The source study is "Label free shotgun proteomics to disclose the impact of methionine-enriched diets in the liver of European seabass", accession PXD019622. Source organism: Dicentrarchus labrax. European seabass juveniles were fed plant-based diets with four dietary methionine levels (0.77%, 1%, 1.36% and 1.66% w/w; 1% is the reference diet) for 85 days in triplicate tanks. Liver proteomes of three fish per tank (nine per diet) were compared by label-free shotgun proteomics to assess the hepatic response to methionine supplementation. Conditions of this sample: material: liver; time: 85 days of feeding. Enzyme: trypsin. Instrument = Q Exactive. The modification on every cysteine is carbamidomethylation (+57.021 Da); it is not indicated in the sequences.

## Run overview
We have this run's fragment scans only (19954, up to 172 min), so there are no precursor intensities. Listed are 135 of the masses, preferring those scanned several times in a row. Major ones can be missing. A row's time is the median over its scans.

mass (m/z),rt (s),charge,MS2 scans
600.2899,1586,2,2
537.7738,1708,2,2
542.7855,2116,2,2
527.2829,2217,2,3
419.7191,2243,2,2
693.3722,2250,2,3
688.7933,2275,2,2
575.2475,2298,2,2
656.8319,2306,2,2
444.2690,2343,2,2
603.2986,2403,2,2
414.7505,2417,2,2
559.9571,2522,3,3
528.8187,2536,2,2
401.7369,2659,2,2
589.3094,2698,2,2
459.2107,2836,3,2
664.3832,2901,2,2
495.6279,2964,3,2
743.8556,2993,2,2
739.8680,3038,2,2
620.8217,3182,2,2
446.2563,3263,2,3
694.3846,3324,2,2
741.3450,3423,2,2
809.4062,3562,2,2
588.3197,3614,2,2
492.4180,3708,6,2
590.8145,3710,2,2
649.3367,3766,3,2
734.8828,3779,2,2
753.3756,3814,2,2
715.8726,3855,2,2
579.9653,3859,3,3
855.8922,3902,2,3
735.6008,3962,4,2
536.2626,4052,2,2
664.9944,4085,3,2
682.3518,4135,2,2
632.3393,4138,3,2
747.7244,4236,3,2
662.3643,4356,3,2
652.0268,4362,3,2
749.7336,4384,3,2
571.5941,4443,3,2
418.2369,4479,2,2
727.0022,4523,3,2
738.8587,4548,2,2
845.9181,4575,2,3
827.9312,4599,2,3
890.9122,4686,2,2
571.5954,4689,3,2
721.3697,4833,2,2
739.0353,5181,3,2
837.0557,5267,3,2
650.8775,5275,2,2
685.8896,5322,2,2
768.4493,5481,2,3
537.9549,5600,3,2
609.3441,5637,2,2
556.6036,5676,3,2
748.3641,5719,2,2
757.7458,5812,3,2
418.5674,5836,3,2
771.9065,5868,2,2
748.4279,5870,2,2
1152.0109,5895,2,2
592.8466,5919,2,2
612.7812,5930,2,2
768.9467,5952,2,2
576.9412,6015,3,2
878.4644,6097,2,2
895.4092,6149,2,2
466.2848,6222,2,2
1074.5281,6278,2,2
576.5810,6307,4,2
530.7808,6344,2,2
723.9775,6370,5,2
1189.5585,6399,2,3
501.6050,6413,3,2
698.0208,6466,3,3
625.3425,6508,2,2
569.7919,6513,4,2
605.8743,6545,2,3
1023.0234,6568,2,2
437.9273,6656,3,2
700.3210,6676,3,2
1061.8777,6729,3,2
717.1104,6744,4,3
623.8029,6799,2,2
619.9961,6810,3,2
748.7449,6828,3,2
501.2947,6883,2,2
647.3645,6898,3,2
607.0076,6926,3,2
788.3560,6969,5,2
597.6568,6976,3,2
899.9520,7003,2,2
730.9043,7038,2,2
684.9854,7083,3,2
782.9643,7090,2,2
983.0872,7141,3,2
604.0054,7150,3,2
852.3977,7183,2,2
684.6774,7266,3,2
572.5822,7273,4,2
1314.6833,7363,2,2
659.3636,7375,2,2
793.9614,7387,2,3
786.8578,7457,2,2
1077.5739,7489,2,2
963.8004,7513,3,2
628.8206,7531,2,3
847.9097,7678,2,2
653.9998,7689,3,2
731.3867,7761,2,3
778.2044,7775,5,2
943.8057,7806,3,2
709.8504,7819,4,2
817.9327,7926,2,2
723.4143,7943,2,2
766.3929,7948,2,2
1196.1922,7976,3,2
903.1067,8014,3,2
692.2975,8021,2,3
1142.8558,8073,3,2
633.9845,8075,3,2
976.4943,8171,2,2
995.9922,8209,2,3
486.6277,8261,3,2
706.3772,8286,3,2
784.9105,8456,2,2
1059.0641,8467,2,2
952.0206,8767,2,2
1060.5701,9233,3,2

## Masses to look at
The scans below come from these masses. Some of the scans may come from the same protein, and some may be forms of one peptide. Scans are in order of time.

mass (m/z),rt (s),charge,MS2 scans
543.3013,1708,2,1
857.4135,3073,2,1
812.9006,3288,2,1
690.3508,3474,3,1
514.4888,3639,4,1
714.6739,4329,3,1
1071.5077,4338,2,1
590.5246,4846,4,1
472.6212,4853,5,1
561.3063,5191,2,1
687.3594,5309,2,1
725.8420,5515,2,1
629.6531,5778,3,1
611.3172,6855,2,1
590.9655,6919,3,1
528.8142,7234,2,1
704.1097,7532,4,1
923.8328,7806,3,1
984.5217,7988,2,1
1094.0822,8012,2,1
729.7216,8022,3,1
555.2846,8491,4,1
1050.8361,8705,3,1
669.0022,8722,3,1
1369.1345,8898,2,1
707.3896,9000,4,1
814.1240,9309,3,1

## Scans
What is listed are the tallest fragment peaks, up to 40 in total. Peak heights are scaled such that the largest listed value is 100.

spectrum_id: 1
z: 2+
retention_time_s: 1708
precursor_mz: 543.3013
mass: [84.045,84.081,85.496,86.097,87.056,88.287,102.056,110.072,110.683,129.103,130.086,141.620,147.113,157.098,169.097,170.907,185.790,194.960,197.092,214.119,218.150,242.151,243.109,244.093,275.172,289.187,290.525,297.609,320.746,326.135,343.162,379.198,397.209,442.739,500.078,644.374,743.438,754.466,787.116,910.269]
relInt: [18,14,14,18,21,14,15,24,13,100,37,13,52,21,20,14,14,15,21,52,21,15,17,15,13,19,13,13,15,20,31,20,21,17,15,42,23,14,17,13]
Best match: VNEVNQLAAK
Match confidence: 0.99
Peak assignments: Imm-E-H2O = 84.045, Imm-K-NH3 = 84.081, Imm-L/I = 86.097, Imm-N = 87.056, Imm-E = 102.056, y_1-H2O+ = 129.103, y_1-NH3+ = 130.086, y_1+ = 147.113, b_2-NH3+ = 197.092, b_2+ = 214.119, y_2+ = 218.150, y_3+ = 289.187, b_3-NH3+ = 326.135, b_3+ = 343.162, y_6+ = 644.374, y_7+ = 743.438

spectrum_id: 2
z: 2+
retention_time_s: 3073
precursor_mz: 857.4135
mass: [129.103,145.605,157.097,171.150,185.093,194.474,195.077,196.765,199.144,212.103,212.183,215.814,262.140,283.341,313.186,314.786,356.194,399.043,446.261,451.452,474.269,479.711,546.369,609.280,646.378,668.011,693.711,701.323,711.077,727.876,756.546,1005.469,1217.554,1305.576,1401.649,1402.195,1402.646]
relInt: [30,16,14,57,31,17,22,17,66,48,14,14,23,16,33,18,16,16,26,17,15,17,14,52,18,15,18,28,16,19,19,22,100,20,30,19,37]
Best match: VVNPSPDDEDTVAIDK
Match confidence: 0.90
Peak assignments: y_1-H2O+ = 129.103, PS-CO internal = 157.097, a_2+ = 171.150, PS internal = 185.093, b_2+ = 199.144, NP internal = 212.103, y_2+ = 262.140, b_3+ = 313.186, y_4+ = 446.261, y_11++ = 609.280, y_6+ = 646.378, y_13++ = 701.323, y_9+ = 1005.469, y_11+ = 1217.554, y_13+ = 1401.649, y_13+ isotope = 1402.646

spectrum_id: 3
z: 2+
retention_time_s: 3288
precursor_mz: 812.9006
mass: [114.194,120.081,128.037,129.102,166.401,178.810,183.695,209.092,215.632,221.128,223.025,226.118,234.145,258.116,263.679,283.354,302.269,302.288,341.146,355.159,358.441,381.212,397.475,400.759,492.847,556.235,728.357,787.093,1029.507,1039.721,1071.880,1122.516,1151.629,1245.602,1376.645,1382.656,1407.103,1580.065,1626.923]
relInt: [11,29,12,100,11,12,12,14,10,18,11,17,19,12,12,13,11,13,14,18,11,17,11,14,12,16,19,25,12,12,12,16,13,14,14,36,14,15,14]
Best match: KNPEQSVNFAEFSK
Match confidence: 0.90
Peak assignments: Imm-F = 120.081, y_1-H2O+ = 129.102, b_2-NH3+ = 226.118, y_2+ = 234.145, NPE internal = 341.146, PEQ internal = 355.159, y_3+ = 381.212, y_6+ = 728.357, y_12+ = 1382.656

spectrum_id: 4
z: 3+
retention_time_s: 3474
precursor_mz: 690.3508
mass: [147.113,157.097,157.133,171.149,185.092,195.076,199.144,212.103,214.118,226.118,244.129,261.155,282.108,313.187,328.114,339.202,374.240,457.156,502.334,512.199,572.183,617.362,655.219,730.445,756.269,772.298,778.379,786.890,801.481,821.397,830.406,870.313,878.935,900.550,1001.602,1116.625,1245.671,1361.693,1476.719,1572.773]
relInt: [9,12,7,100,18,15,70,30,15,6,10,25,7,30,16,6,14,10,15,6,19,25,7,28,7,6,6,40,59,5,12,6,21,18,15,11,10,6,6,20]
Against scan 2, this peptide measures about 355.22 Da heavier. The peaks in common include that scan's b_2+ and b_3+. Shifted by that mass, divided by the ion's charge: that scan's y_2+ to 617.362 (y_5+ here), y_4+ to 801.481 (y_7+ here), y_6+ to 1001.602 (y_9+ here), y_11+ to 1572.773 (y_14+ here), y_11++ to 786.890 (y_14++ here).
Best match: VVNPSPDDEDTVAIDKLNK
Match confidence: 0.99
Peak assignments: y_1+ = 147.113, PS-CO internal = 157.097, a_2+ = 171.149, PS internal = 185.092, b_2+ = 199.144, NP internal = 212.103, VN internal = 214.118, y_2-NH3+ = 244.129, y_2+ = 261.155, b_3+ = 313.187, PDD internal = 328.114, y_3+ = 374.240, PDDE internal = 457.156, y_4+ = 502.334, PSPDD internal = 512.199, PDDED internal = 572.183, y_5+ = 617.362, y_6+ = 730.445, y_14-NH3++ = 778.379, y_14++ = 786.890, y_7+ = 801.481, y_15-H2O++ = 821.397, y_15++ = 830.406, y_16++ = 878.935, y_8+ = 900.550, y_9+ = 1001.602, y_10+ = 1116.625, y_11+ = 1245.671, y_14+ = 1572.773

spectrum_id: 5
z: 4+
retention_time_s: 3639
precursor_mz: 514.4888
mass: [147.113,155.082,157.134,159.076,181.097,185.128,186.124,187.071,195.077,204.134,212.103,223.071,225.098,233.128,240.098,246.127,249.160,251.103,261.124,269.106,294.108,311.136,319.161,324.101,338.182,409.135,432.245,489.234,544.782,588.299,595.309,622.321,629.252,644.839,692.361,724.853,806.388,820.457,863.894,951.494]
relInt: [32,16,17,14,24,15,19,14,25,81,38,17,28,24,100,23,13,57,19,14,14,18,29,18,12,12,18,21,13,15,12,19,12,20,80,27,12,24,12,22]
Best match: EQADYCLSHMKPYLDGK
Match confidence: 0.99
Peak assignments: y_1+ = 147.113, AD-CO internal = 159.076, y_2-H2O+ = 186.124, AD internal = 187.071, y_2+ = 204.134, SH internal = 225.098, PY-CO internal = 233.128, b_2-H2O+ = 240.098, PY internal = 261.124, HM internal = 269.106, b_3-H2O+ = 311.136, y_3+ = 319.161, YC internal = 324.101, LSH internal = 338.182, y_4+ = 432.245, PYLD internal = 489.234, y_9++ = 544.782, y_10++ = 588.299, y_5+ = 595.309, y_11++ = 644.839, y_6+ = 692.361, y_12++ = 724.853, y_13++ = 806.388, y_7+ = 820.457, y_14++ = 863.894, y_8+ = 951.494

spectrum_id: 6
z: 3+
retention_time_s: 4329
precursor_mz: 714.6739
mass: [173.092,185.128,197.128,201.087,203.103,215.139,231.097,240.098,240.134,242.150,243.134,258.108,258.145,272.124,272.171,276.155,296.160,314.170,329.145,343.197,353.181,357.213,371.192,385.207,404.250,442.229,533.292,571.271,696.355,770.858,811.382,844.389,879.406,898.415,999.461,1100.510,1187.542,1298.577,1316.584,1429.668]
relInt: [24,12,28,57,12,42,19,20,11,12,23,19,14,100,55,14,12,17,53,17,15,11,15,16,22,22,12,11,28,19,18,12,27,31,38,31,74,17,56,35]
Best match: AAEIAEQLESTTSDYEKEK
Match confidence: 0.98
Peak assignments: AE-CO internal = 173.092, IA internal = 185.128, AE internal = 201.087, TT internal = 203.103, EI-CO internal = 215.139, EQ-H2O internal = 240.098, QL internal = 242.150, EI internal = 243.134, EQ internal = 258.108, y_2-H2O+ = 258.145, b_3+ = 272.124, y_2+ = 276.155, AEI-H2O internal = 296.160, AEI internal = 314.170, AEQ internal = 329.145, EQL-H2O internal = 353.181, a_4+ = 357.213, EQL internal = 371.192, b_4+ = 385.207, y_3+ = 404.250, IAEQ internal = 442.229, y_4+ = 533.292, y_5+ = 696.355, y_13-NH3++ = 770.858, y_6+ = 811.382, y_15++ = 879.406, y_7+ = 898.415, y_8+ = 999.461, y_9+ = 1100.510, y_10+ = 1187.542, y_11-H2O+ = 1298.577, y_11+ = 1316.584, y_12+ = 1429.668

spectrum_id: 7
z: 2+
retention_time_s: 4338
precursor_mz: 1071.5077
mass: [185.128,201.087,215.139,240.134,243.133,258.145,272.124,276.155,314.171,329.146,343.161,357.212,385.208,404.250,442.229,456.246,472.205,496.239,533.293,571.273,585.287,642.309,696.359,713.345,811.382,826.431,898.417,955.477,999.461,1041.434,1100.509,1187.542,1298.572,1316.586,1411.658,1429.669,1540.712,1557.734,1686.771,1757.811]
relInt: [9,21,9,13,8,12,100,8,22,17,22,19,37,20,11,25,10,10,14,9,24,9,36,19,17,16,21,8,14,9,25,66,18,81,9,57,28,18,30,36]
Same neutral mass as scan 6, in a different charge state and at about the same time. The peaks in common include scan 6's y_5+, y_6+, y_7+, y_8+, y_9+, y_10+, y_11+ and y_12+.
Best match: AAEIAEQLESTTSDYEKEK
Match confidence: 0.99
Peak assignments: IA internal = 185.128, AE internal = 201.087, EI-CO internal = 215.139, EI internal = 243.133, y_2-H2O+ = 258.145, b_3+ = 272.124, y_2+ = 276.155, AEI internal = 314.171, AEQ internal = 329.146, a_4+ = 357.212, b_4+ = 385.208, y_3+ = 404.250, IAEQ internal = 442.229, b_5+ = 456.246, y_4+ = 533.293, b_6+ = 585.287, y_5+ = 696.359, b_7+ = 713.345, y_6+ = 811.382, b_8+ = 826.431, y_7+ = 898.417, b_9+ = 955.477, y_8+ = 999.461, y_9+ = 1100.509, y_10+ = 1187.542, y_11-H2O+ = 1298.572, y_11+ = 1316.586, y_12-H2O+ = 1411.658, y_12+ = 1429.669, y_13-NH3+ = 1540.712, y_13+ = 1557.734, y_14+ = 1686.771, y_15+ = 1757.811

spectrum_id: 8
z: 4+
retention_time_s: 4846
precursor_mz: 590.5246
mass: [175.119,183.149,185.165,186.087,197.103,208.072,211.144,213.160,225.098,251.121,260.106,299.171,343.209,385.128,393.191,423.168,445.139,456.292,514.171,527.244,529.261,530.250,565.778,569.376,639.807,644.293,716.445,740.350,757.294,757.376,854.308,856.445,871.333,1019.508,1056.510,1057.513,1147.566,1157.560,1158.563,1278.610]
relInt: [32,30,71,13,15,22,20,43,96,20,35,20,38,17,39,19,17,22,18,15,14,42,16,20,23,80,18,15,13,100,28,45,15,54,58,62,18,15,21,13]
Best match: SHCEKDNPLMQYVLNHSMR
Match confidence: 0.99
Peak assignments: y_1+ = 175.119, PL-CO internal = 183.149, VL-CO internal = 185.165, PL internal = 211.144, VL internal = 213.160, b_2+ = 225.098, MQ internal = 260.106, b_3+ = 385.128, y_3+ = 393.191, MQY internal = 423.168, b_4+ = 514.171, y_4+ = 530.250, y_9-NH3++ = 565.778, y_10++ = 639.807, y_5+ = 644.293, y_6-NH3+ = 740.350, b_6+ = 757.294, y_6+ = 757.376, b_7-NH3+ = 854.308, y_7+ = 856.445, b_7+ = 871.333, y_8+ = 1019.508, y_9+ = 1147.566, y_10+ = 1278.610
Looks chimeric with: EGEM(+15.99)FLLPAR [z=2] - y_3+ = 343.209, y_4+ = 456.292, y_5+ = 569.376, y_6+ = 716.445

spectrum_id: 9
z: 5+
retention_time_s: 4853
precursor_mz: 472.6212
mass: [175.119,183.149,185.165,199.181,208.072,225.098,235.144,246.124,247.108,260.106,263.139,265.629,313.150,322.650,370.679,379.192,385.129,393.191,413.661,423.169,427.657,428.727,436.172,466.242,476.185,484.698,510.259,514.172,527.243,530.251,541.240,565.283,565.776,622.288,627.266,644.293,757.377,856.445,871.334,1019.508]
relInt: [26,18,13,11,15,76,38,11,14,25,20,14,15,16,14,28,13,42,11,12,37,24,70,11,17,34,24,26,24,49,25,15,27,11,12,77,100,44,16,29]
Same neutral mass as scan 8, in a different charge state and at about the same time. Shared peaks include scan 8's b_7+, y_1+, y_3+, y_4+, y_5+, y_6+, y_7+ and y_8+.
Best match: SHCEKDNPLMQYVLNHSMR
Match confidence: 0.99
Peak assignments: y_1+ = 175.119, b_2+ = 225.098, YV-CO internal = 235.144, MQ internal = 260.106, YV internal = 263.139, y_4++ = 265.629, y_5++ = 322.650, y_6-NH3++ = 370.679, y_6++ = 379.192, b_3+ = 385.129, y_3+ = 393.191, MQY internal = 423.169, b_7-NH3++ = 427.657, y_7++ = 428.727, b_7++ = 436.172, b_8-NH3++ = 476.185, b_8++ = 484.698, y_8++ = 510.259, b_4+ = 514.172, y_4+ = 530.251, b_9++ = 541.240, y_9-H2O++ = 565.283, y_9-NH3++ = 565.776, y_5-NH3+ = 627.266, y_5+ = 644.293, y_6+ = 757.377, y_7+ = 856.445, b_7+ = 871.334, y_8+ = 1019.508

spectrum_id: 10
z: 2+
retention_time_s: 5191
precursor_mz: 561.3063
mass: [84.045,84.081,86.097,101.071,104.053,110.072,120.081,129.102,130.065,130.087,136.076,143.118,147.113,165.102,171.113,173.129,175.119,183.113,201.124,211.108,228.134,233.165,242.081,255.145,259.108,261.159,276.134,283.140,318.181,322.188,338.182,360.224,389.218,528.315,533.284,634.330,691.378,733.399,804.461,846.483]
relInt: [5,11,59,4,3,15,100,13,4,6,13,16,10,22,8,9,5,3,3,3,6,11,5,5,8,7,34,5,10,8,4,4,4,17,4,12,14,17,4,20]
Best match: FQIVTNFPR
Match confidence: 0.99
Peak assignments: Imm-Q-NH3 = 84.045, Imm-L/I = 86.097, Imm-Q = 101.071, Imm-F = 120.081, VT-CO internal = 173.129, y_1+ = 175.119, VT-H2O internal = 183.113, VT internal = 201.124, y_2-NH3+ = 255.145, b_2-NH3+ = 259.108, b_2+ = 276.134, b_3+ = 389.218, y_4+ = 533.284, y_5+ = 634.330, y_6+ = 733.399, y_7+ = 846.483

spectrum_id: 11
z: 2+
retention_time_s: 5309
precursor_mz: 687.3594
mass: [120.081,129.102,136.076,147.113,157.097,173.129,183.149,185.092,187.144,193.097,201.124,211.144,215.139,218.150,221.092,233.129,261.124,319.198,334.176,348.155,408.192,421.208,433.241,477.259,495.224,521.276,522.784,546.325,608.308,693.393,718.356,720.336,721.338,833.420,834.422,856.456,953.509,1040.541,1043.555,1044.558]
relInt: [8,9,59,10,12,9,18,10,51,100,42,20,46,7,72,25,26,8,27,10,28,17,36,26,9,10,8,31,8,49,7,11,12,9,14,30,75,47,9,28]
Best match: GYISPYFINTAK
Match confidence: 0.99
Peak assignments: Imm-F = 120.081, y_1-H2O+ = 129.102, Imm-Y = 136.076, y_1+ = 147.113, SP-CO internal = 157.097, SP internal = 185.092, a_2+ = 193.097, y_2-NH3+ = 201.124, y_2+ = 218.150, b_2+ = 221.092, PY-CO internal = 233.129, PY internal = 261.124, y_3+ = 319.198, b_3+ = 334.176, SPY internal = 348.155, PYF internal = 408.192, b_4+ = 421.208, y_4+ = 433.241, y_8++ = 477.259, SPYF internal = 495.224, PYFI internal = 521.276, y_5+ = 546.325, y_6+ = 693.393, y_7+ = 856.456, y_8+ = 953.509, y_9+ = 1040.541

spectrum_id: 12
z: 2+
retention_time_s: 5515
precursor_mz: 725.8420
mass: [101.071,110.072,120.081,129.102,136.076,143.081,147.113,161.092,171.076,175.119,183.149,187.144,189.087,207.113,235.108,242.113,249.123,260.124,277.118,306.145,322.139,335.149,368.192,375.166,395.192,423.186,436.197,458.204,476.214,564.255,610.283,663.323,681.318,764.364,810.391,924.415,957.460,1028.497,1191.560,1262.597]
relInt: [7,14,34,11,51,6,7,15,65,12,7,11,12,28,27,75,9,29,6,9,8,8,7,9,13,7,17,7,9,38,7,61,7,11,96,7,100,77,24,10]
Best match: TSAYAFFVQTCR
Match confidence: 0.99
Peak assignments: Imm-Q = 101.071, Imm-F = 120.081, Imm-Y = 136.076, a_2+ = 161.092, b_2-H2O+ = 171.076, y_1+ = 175.119, b_2+ = 189.087, AY-CO internal = 207.113, AY internal = 235.108, b_3-H2O+ = 242.113, b_3+ = 260.124, AYA internal = 306.145, SAY internal = 322.139, y_2+ = 335.149, a_4+ = 395.192, b_4+ = 423.186, y_3+ = 436.197, b_5-H2O+ = 476.214, y_4+ = 564.255, y_5+ = 663.323, y_6+ = 810.391, y_7+ = 957.460, y_8+ = 1028.497, y_9+ = 1191.560, y_10+ = 1262.597

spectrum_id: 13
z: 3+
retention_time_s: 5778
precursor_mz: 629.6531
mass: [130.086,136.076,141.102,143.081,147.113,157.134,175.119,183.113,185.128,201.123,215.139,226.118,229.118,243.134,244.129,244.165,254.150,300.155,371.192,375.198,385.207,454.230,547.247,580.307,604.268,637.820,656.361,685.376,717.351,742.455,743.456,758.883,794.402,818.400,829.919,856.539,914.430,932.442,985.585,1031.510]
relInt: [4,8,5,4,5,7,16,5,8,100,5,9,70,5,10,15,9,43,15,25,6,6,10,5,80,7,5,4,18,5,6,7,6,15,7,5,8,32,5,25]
Best match: DLAALEDKVNTLGGDAER
Match confidence: 0.99
Peak assignments: AA internal = 143.081, LA-CO internal = 157.134, y_1+ = 175.119, LA internal = 185.128, a_2+ = 201.123, TL internal = 215.139, b_2+ = 229.118, LE internal = 243.134, DK internal = 244.129, b_3+ = 300.155, b_4+ = 371.192, y_3+ = 375.198, AALE internal = 385.207, y_5+ = 547.247, y_11++ = 580.307, y_6+ = 604.268, y_12++ = 637.820, y_7+ = 717.351, y_14++ = 758.883, y_15++ = 794.402, y_8+ = 818.400, y_16++ = 829.919, y_9-H2O+ = 914.430, y_9+ = 932.442, y_10+ = 1031.510

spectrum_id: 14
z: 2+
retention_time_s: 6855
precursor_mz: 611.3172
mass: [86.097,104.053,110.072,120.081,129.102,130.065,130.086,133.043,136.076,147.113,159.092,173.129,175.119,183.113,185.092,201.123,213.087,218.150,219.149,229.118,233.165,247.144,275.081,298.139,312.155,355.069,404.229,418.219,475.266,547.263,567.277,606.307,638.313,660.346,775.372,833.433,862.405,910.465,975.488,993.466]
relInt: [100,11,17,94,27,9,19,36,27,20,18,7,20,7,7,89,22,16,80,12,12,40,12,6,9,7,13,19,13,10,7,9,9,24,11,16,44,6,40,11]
Best match: VFLSDLEWGR
Match confidence: 0.99
Peak assignments: Imm-L/I = 86.097, Imm-F = 120.081, Imm-W = 159.092, LS-CO internal = 173.129, y_1+ = 175.119, LS-H2O internal = 183.113, LS internal = 201.123, a_2+ = 219.149, DL internal = 229.118, b_2+ = 247.144, y_3+ = 418.219, y_4+ = 547.263, y_5+ = 660.346, y_6+ = 775.372, y_7+ = 862.405, y_8+ = 975.488

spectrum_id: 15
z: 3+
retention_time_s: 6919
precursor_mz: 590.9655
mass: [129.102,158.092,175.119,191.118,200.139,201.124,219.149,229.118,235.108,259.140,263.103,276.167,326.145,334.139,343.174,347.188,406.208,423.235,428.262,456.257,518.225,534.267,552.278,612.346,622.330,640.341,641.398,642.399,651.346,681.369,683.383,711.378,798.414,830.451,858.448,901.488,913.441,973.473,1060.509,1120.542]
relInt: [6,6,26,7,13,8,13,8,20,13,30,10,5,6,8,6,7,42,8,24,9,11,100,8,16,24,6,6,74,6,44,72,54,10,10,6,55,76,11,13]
Best match: GRELPSAFDFVEFTR
Match confidence: 0.99
Peak assignments: y_1-NH3+ = 158.092, y_1+ = 175.119, VE-CO internal = 201.124, VE internal = 229.118, FD-CO internal = 235.108, y_2-NH3+ = 259.140, FD internal = 263.103, y_2+ = 276.167, b_3-NH3+ = 326.145, AFD internal = 334.139, b_3+ = 343.174, b_7-H2O++ = 347.188, y_3-NH3+ = 406.208, y_3+ = 423.235, a_4+ = 428.262, b_4+ = 456.257, PSAFD internal = 518.225, y_4-H2O+ = 534.267, y_4+ = 552.278, a_6+ = 612.346, b_6-H2O+ = 622.330, b_6+ = 640.341, y_5+ = 651.346, a_7+ = 683.383, b_7+ = 711.378, y_6+ = 798.414, a_8+ = 830.451, b_8+ = 858.448, y_7+ = 913.441, b_9+ = 973.473, y_8+ = 1060.509, b_10+ = 1120.542

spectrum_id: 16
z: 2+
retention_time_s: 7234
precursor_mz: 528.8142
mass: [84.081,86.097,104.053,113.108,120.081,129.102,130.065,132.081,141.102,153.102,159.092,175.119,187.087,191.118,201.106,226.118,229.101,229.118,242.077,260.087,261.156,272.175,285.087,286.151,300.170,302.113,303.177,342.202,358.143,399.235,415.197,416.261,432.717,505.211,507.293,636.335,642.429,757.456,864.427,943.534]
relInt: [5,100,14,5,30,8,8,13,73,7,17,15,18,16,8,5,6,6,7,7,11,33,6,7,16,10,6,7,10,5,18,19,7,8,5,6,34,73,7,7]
Best match: LWDLLLQR
Match confidence: 0.99
Peak assignments: Imm-L/I = 86.097, Imm-W = 159.092, y_1+ = 175.119, DL internal = 229.118, a_2+ = 272.175, y_2-NH3+ = 286.151, b_2+ = 300.170, WD internal = 302.113, y_2+ = 303.177, DLL internal = 342.202, y_3-NH3+ = 399.235, b_3+ = 415.197, y_3+ = 416.261, y_5+ = 642.429, y_6+ = 757.456, y_7+ = 943.534

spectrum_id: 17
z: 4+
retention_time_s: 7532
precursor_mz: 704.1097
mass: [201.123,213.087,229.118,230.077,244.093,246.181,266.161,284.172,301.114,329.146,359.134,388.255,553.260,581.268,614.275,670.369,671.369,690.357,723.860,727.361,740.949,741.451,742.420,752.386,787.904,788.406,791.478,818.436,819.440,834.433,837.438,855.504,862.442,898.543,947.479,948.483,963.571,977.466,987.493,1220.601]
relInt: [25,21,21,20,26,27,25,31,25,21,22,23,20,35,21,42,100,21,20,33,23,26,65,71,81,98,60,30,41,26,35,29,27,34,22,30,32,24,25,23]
Best match: ALINADELANDVAGAEALLDRHQEHK
Match confidence: 0.90
Peak assignments: y_2-H2O+ = 266.161, y_2+ = 284.172, NAD internal = 301.114, NDV internal = 329.146, b_7+ = 727.361, y_13++ = 752.386, y_14++ = 787.904, y_14++ isotope = 788.406, y_6+ = 834.433, y_15++ = 837.438, y_18++ = 987.493

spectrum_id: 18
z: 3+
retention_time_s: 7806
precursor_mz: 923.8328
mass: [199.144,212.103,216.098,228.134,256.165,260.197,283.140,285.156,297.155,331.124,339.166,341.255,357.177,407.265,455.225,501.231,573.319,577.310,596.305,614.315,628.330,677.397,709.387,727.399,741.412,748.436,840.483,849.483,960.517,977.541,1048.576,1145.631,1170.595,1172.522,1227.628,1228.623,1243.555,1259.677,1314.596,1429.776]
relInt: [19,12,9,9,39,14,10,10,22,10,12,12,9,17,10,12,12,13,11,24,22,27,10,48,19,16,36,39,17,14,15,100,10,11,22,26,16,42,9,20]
Best match: VPSATSAIITNDGIGINPAQTAGNVFLK
Match confidence: 0.99
Peak assignments: NP internal = 212.103, TN internal = 216.098, IN internal = 228.134, a_3+ = 256.165, y_2+ = 260.197, NPA internal = 283.140, GIN internal = 285.156, PAQ internal = 297.155, TND internal = 331.124, PSAT internal = 357.177, y_3+ = 407.265, y_11++ = 573.319, b_7-H2O+ = 596.305, b_7+ = 614.315, y_6+ = 677.397, b_8-H2O+ = 709.387, b_8+ = 727.399, y_7+ = 748.436, b_9+ = 840.483, y_8+ = 849.483, y_9-NH3+ = 960.517, y_9+ = 977.541, y_10+ = 1048.576, y_11+ = 1145.631, b_12+ = 1170.595, b_13+ = 1227.628, b_13+ isotope = 1228.623, y_12+ = 1259.677, y_14+ = 1429.776

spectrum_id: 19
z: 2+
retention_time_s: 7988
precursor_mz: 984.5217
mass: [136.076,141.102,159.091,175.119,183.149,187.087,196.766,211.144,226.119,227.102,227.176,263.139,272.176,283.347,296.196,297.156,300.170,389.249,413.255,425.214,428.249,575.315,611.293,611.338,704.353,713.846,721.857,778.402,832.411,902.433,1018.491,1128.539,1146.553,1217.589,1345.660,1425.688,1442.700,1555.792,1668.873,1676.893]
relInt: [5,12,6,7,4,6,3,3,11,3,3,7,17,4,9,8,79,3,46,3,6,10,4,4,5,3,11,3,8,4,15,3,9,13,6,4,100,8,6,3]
Best match: LWLLPQAQWQEGETLR
Match confidence: 0.99
Peak assignments: Imm-W = 159.091, y_1+ = 175.119, LP-CO internal = 183.149, LP internal = 211.144, PQ internal = 226.119, LL internal = 227.176, a_2+ = 272.176, PQA internal = 297.156, b_2+ = 300.170, y_3+ = 389.249, b_3+ = 413.255, PQAQ internal = 425.214, y_5+ = 575.315, PQAQW internal = 611.293, y_6+ = 704.353, y_12++ = 721.857, y_13++ = 778.402, y_7+ = 832.411, y_8+ = 1018.491, y_9-H2O+ = 1128.539, y_9+ = 1146.553, y_10+ = 1217.589, y_11+ = 1345.660, y_12-NH3+ = 1425.688, y_12+ = 1442.700, y_13+ = 1555.792, y_14+ = 1668.873

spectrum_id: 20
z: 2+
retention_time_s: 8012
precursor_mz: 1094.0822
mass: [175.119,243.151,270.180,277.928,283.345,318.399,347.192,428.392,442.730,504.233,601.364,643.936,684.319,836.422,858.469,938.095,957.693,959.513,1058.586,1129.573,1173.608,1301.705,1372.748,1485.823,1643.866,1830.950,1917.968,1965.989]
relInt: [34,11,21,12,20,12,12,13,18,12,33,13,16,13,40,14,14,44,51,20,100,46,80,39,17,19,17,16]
Best match: GLVSSEELAKDVTGAEALLER
Match confidence: 0.99
Peak assignments: y_1+ = 175.119, b_3+ = 270.180, y_5+ = 601.364, b_7-H2O+ = 684.319, y_8+ = 858.469, y_9+ = 959.513, y_10+ = 1058.586, b_11+ = 1129.573, y_11+ = 1173.608, y_12+ = 1301.705, y_13+ = 1372.748, y_14+ = 1485.823, y_17+ = 1830.950, y_18+ = 1917.968

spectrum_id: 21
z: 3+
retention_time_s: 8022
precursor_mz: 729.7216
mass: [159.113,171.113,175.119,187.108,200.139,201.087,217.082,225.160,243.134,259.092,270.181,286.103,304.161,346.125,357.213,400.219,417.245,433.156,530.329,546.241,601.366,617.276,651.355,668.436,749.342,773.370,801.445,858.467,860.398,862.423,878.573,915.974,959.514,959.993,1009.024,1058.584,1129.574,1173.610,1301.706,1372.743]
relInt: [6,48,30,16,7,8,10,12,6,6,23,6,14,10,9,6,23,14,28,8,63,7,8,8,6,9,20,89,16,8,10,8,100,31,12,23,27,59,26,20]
Same neutral mass as scan 20, in a different charge state and at about the same time. Shared peaks include scan 20's y_1+, y_5+, y_8+, y_9+, y_10+, y_11+, y_12+ and y_13+.
Best match: GLVSSEELAKDVTGAEALLER
Match confidence: 0.99
Peak assignments: VS-CO internal = 159.113, b_2+ = 171.113, y_1+ = 175.119, VS internal = 187.108, AK internal = 200.139, AE internal = 201.087, SE internal = 217.082, EL internal = 243.134, EE internal = 259.092, b_3+ = 270.181, y_2+ = 304.161, SEE internal = 346.125, b_4+ = 357.213, y_3-NH3+ = 400.219, y_3+ = 417.245, SSEE internal = 433.156, y_4+ = 530.329, y_5+ = 601.366, y_12++ = 651.355, y_7+ = 801.445, y_8+ = 858.467, y_17++ = 915.974, y_9+ = 959.514, y_19++ = 1009.024, y_10+ = 1058.584, b_11+ = 1129.574, y_11+ = 1173.610, y_12+ = 1301.706, y_13+ = 1372.743

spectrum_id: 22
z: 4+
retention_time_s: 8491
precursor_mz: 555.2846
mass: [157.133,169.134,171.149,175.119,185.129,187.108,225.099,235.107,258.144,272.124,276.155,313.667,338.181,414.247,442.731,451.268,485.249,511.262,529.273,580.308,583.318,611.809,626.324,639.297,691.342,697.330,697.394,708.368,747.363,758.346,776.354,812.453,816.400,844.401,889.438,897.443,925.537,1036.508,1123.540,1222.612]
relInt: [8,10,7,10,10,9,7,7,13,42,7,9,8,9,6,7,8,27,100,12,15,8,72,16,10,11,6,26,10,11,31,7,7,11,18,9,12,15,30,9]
Best match: GRVTDPVGDVVSFIHSFEEK
Match confidence: 0.99
Peak assignments: VS internal = 187.108, SF internal = 235.107, y_2-H2O+ = 258.144, VGD internal = 272.124, y_2+ = 276.155, b_6++ = 313.667, b_4+ = 414.247, SFIH internal = 485.249, b_5-H2O+ = 511.262, b_5+ = 529.273, y_10++ = 611.809, b_6+ = 626.324, y_5+ = 639.297, b_19+++ = 691.342, b_7-NH3+ = 708.368, y_13++ = 747.363, y_6-H2O+ = 758.346, y_6+ = 776.354, y_7+ = 889.438, b_9+ = 897.443, y_8+ = 1036.508, y_9+ = 1123.540, y_10+ = 1222.612
Looks chimeric with: SHPLFDFIQELYR [z=3] - y_1+ = 175.119, b_2+ = 225.099, y_2+ = 338.181, y_3+ = 451.268, y_4+ = 580.308, b_6+ = 697.330, b_7+ = 844.401

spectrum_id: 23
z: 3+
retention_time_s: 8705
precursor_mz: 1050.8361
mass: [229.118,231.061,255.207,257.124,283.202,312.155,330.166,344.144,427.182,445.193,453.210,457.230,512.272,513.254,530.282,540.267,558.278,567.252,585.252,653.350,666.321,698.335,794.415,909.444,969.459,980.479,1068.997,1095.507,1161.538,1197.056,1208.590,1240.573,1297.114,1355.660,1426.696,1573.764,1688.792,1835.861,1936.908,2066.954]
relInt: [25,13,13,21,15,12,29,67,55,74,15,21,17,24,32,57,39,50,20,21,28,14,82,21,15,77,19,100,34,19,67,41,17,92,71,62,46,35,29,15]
Best match: TLDDLLSAGQAETFDFAFIDADKVNYDR
Match confidence: 0.99
Peak assignments: LD internal = 229.118, DD internal = 231.061, AGQ internal = 257.124, b_3-H2O+ = 312.155, b_3+ = 330.166, LDD internal = 344.144, b_4-H2O+ = 427.182, b_4+ = 445.193, y_3+ = 453.210, LDDL internal = 457.230, a_5+ = 530.282, b_5-H2O+ = 540.267, b_5+ = 558.278, y_4+ = 567.252, b_6-H2O+ = 653.350, y_5+ = 666.321, y_6+ = 794.415, y_7+ = 909.444, y_8+ = 980.479, y_18++ = 1068.997, y_9+ = 1095.507, y_20++ = 1161.538, y_21++ = 1197.056, y_10+ = 1208.590, y_22++ = 1240.573, y_23++ = 1297.114, y_11+ = 1355.660, y_12+ = 1426.696, y_13+ = 1573.764, y_14+ = 1688.792, y_15+ = 1835.861, y_16+ = 1936.908

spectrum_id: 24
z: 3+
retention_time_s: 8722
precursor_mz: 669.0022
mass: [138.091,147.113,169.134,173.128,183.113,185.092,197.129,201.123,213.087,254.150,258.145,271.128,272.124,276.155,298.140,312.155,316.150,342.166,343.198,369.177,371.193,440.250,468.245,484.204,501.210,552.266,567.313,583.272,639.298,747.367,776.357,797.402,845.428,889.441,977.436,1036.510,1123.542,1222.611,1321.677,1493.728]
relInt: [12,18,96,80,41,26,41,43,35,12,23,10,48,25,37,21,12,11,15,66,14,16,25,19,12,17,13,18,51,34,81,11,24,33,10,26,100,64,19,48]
Compared with scan 22, this peptide measures about 213.12 Da lighter. The peaks in common include that scan's y_2+, y_5+, y_6+, y_7+, y_8+, y_9+, y_10+ and y_13++. Moved by the same mass: scan 22's b_4+ to 201.123 (b_2+ here), b_5+ to 316.150 (b_3+ here).
Best match: VTDPVGDVVSFIHSFEEK
Match confidence: 0.99
Peak assignments: y_1+ = 147.113, PV-CO internal = 169.134, a_2+ = 173.128, b_2-H2O+ = 183.113, DP-CO internal = 185.092, PV internal = 197.129, b_2+ = 201.123, DP internal = 213.087, PVG internal = 254.150, y_2-H2O+ = 258.145, VGD internal = 272.124, y_2+ = 276.155, b_3-H2O+ = 298.140, DPV internal = 312.155, b_3+ = 316.150, DPVG internal = 369.177, VGDV internal = 371.193, PVGDV internal = 468.245, HSFE internal = 501.210, y_4+ = 552.266, PVGDVV internal = 567.313, y_5+ = 639.298, y_13++ = 747.367, y_6+ = 776.357, y_15++ = 845.428, y_7+ = 889.441, y_8+ = 1036.510, y_9+ = 1123.542, y_10+ = 1222.611, y_11+ = 1321.677, y_13+ = 1493.728

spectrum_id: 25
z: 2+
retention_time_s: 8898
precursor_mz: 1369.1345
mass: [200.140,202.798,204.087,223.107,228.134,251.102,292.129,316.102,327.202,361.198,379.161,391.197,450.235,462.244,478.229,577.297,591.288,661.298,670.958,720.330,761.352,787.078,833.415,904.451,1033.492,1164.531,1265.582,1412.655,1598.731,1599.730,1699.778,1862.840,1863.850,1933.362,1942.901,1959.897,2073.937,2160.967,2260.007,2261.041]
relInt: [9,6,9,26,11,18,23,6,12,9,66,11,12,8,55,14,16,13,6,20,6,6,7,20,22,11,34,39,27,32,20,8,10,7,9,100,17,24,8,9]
Best match: SYQVVSNPYTWFTMEALEETWR
Match confidence: 0.99
Peak assignments: QV-CO internal = 200.140, a_2+ = 223.107, QV internal = 228.134, b_2+ = 251.102, YQ internal = 292.129, QVV internal = 327.202, y_2+ = 361.198, b_3+ = 379.161, YQV internal = 391.197, a_4+ = 450.235, y_3+ = 462.244, b_4+ = 478.229, b_5+ = 577.297, y_4+ = 591.288, y_5+ = 720.330, b_7-NH3+ = 761.352, y_6+ = 833.415, y_7+ = 904.451, y_8+ = 1033.492, y_9+ = 1164.531, y_10+ = 1265.582, y_11+ = 1412.655, y_12+ = 1598.731, y_12+ isotope = 1599.730, y_13+ = 1699.778, y_14+ = 1862.840, y_14+ isotope = 1863.850, y_15+ = 1959.897, y_16+ = 2073.937, y_17+ = 2160.967

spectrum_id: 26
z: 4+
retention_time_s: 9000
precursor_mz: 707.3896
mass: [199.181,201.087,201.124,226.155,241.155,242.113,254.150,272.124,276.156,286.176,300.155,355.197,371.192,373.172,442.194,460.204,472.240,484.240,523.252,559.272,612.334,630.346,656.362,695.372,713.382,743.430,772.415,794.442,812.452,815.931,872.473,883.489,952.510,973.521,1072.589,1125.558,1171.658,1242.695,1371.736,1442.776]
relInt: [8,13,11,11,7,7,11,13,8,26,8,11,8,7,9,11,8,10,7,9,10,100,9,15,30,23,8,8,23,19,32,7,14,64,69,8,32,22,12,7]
Best match: TALLDAAGVASLLSTAEAVVTEIPKEEK
Match confidence: 0.99
Peak assignments: AE internal = 201.087, SL internal = 201.124, PK internal = 226.155, AEA internal = 272.124, y_2+ = 276.156, b_3+ = 286.176, LDA internal = 300.155, PKE internal = 355.197, LDAA internal = 371.192, TAEA internal = 373.172, PKEE internal = 484.240, y_5-H2O+ = 612.334, y_5+ = 630.346, b_7+ = 656.362, b_8-H2O+ = 695.372, b_8+ = 713.382, y_6+ = 743.430, y_14++ = 772.415, b_9-H2O+ = 794.442, b_9+ = 812.452, y_15++ = 815.931, y_7+ = 872.473, b_10+ = 883.489, b_11-H2O+ = 952.510, y_8+ = 973.521, y_9+ = 1072.589, y_10+ = 1171.658, y_11+ = 1242.695, y_12+ = 1371.736, y_13+ = 1442.776

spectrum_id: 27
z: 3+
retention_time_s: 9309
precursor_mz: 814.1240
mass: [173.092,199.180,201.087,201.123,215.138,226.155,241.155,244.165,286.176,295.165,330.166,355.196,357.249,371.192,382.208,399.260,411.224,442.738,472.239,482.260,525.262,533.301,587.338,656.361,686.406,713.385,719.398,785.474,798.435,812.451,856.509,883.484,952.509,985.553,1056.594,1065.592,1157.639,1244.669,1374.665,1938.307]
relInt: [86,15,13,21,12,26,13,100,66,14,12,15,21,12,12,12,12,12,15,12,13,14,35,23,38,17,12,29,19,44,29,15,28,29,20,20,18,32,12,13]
Relative to scan 26, this peptide measures about 386.18 Da lighter. Recurring here: scan 26's b_3+, b_7+, b_8+, b_9+ and b_10+. Moved by the same mass: that scan's y_5+ to 244.165 (y_2+ here), y_6+ to 357.249 (y_3+ here), y_8+ to 587.338 (y_5+ here), y_9+ to 686.406 (y_6+ here), y_10+ to 785.474 (y_7+ here).
Best match: TALLDAAGVASLLSTAEAVVTEIPK
Match confidence: 0.99
Peak assignments: b_2+ = 173.092, AE internal = 201.087, SL internal = 201.123, y_2-H2O+ = 226.155, y_2+ = 244.165, b_3+ = 286.176, VTE internal = 330.166, y_3+ = 357.249, LDAA internal = 371.192, b_4+ = 399.260, y_5+ = 587.338, b_7+ = 656.361, y_6+ = 686.406, b_8+ = 713.385, y_7+ = 785.474, b_9+ = 812.451, y_8+ = 856.509, b_10+ = 883.484, b_11-H2O+ = 952.509, y_9+ = 985.553, y_10+ = 1056.594, b_12-H2O+ = 1065.592, y_11+ = 1157.639, y_12+ = 1244.669

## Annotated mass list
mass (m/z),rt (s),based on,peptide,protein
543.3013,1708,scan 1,VNEVNQLAAK,sptan1
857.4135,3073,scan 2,VVNPSPDDEDTVAIDK,COMTD1
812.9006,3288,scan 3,KNPEQSVNFAEFSK,hmgb2b
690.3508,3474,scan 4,VVNPSPDDEDTVAIDKLNK,COMTD1
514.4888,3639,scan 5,EQADYCLSHMKPYLDGK,sptan1
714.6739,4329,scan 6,AAEIAEQLESTTSDYEKEK,hspd1
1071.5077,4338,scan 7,AAEIAEQLESTTSDYEKEK,hspd1
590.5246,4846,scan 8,SHCEKDNPLMQYVLNHSMR,COMTD1
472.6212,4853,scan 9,SHCEKDNPLMQYVLNHSMR,COMTD1
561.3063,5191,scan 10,FQIVTNFPR,faf2
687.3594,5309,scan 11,GYISPYFINTAK,hspd1
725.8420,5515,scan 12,TSAYAFFVQTCR,hmgb2b
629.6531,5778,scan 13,DLAALEDKVNTLGGDAER,sptan1
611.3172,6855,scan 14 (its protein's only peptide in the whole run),VFLSDLEWGR,nlrx1 (rests on one peptide)
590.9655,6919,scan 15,GRELPSAFDFVEFTR,sptan1
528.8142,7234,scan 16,LWDLLLQR,sptan1
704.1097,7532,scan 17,ALINADELANDVAGAEALLDRHQEHK,sptan1
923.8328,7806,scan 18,VPSATSAIITNDGIGINPAQTAGNVFLK,ufm1
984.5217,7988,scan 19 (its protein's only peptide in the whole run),LWLLPQAQWQEGETLR,mrpl46 (rests on one peptide)
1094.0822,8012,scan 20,GLVSSEELAKDVTGAEALLER,sptan1
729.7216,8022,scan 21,GLVSSEELAKDVTGAEALLER,sptan1
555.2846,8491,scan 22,GRVTDPVGDVVSFIHSFEEK,faf2
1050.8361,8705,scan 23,TLDDLLSAGQAETFDFAFIDADKVNYDR,COMTD1
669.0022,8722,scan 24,VTDPVGDVVSFIHSFEEK,faf2
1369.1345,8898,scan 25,SYQVVSNPYTWFTMEALEETWR,sptan1
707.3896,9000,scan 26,TALLDAAGVASLLSTAEAVVTEIPKEEK,hspd1
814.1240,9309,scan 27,TALLDAAGVASLLSTAEAVVTEIPK,hspd1

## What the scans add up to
- Scans 1, 5, 13, 15, 16, 17, 20, 21 and 25: 8 peptides of Spectrin alpha chain, non-erythrocytic 1 (sptan1, A0A8C4ER16). These scans cover residues 130-137, 205-214, 303-320, 382-407, 1362-1382, 2166-2187 and 2443-2474 of its 2479 residues.
- Scans 2, 4, 8, 9 and 23: 4 peptides of Catechol-O-methyltransferase domain-containing protein 1 (COMTD1, E6ZHH2). These scans cover residues 40-58, 160-187 and 213-231 of its 256 residues.
- Scans 3 and 12: 2 peptides of High mobility group protein B2 (hmgb2b, A0A8P4K544). These scans cover residues 13-24 and 30-43 of its 200 residues.
- Scans 6, 7, 11, 26 and 27: 4 peptides of 60 kDa heat shock protein, mitochondrial (hspd1, A0A8P4KN40). These scans cover residues 222-233, 371-389 and 527-554 of its 579 residues.
- Scans 10, 22 and 24: 3 peptides of FAS-associated factor 2 (faf2, A0A8C4HVV3). These scans cover residues 127-146 and 401-409 of its 445 residues.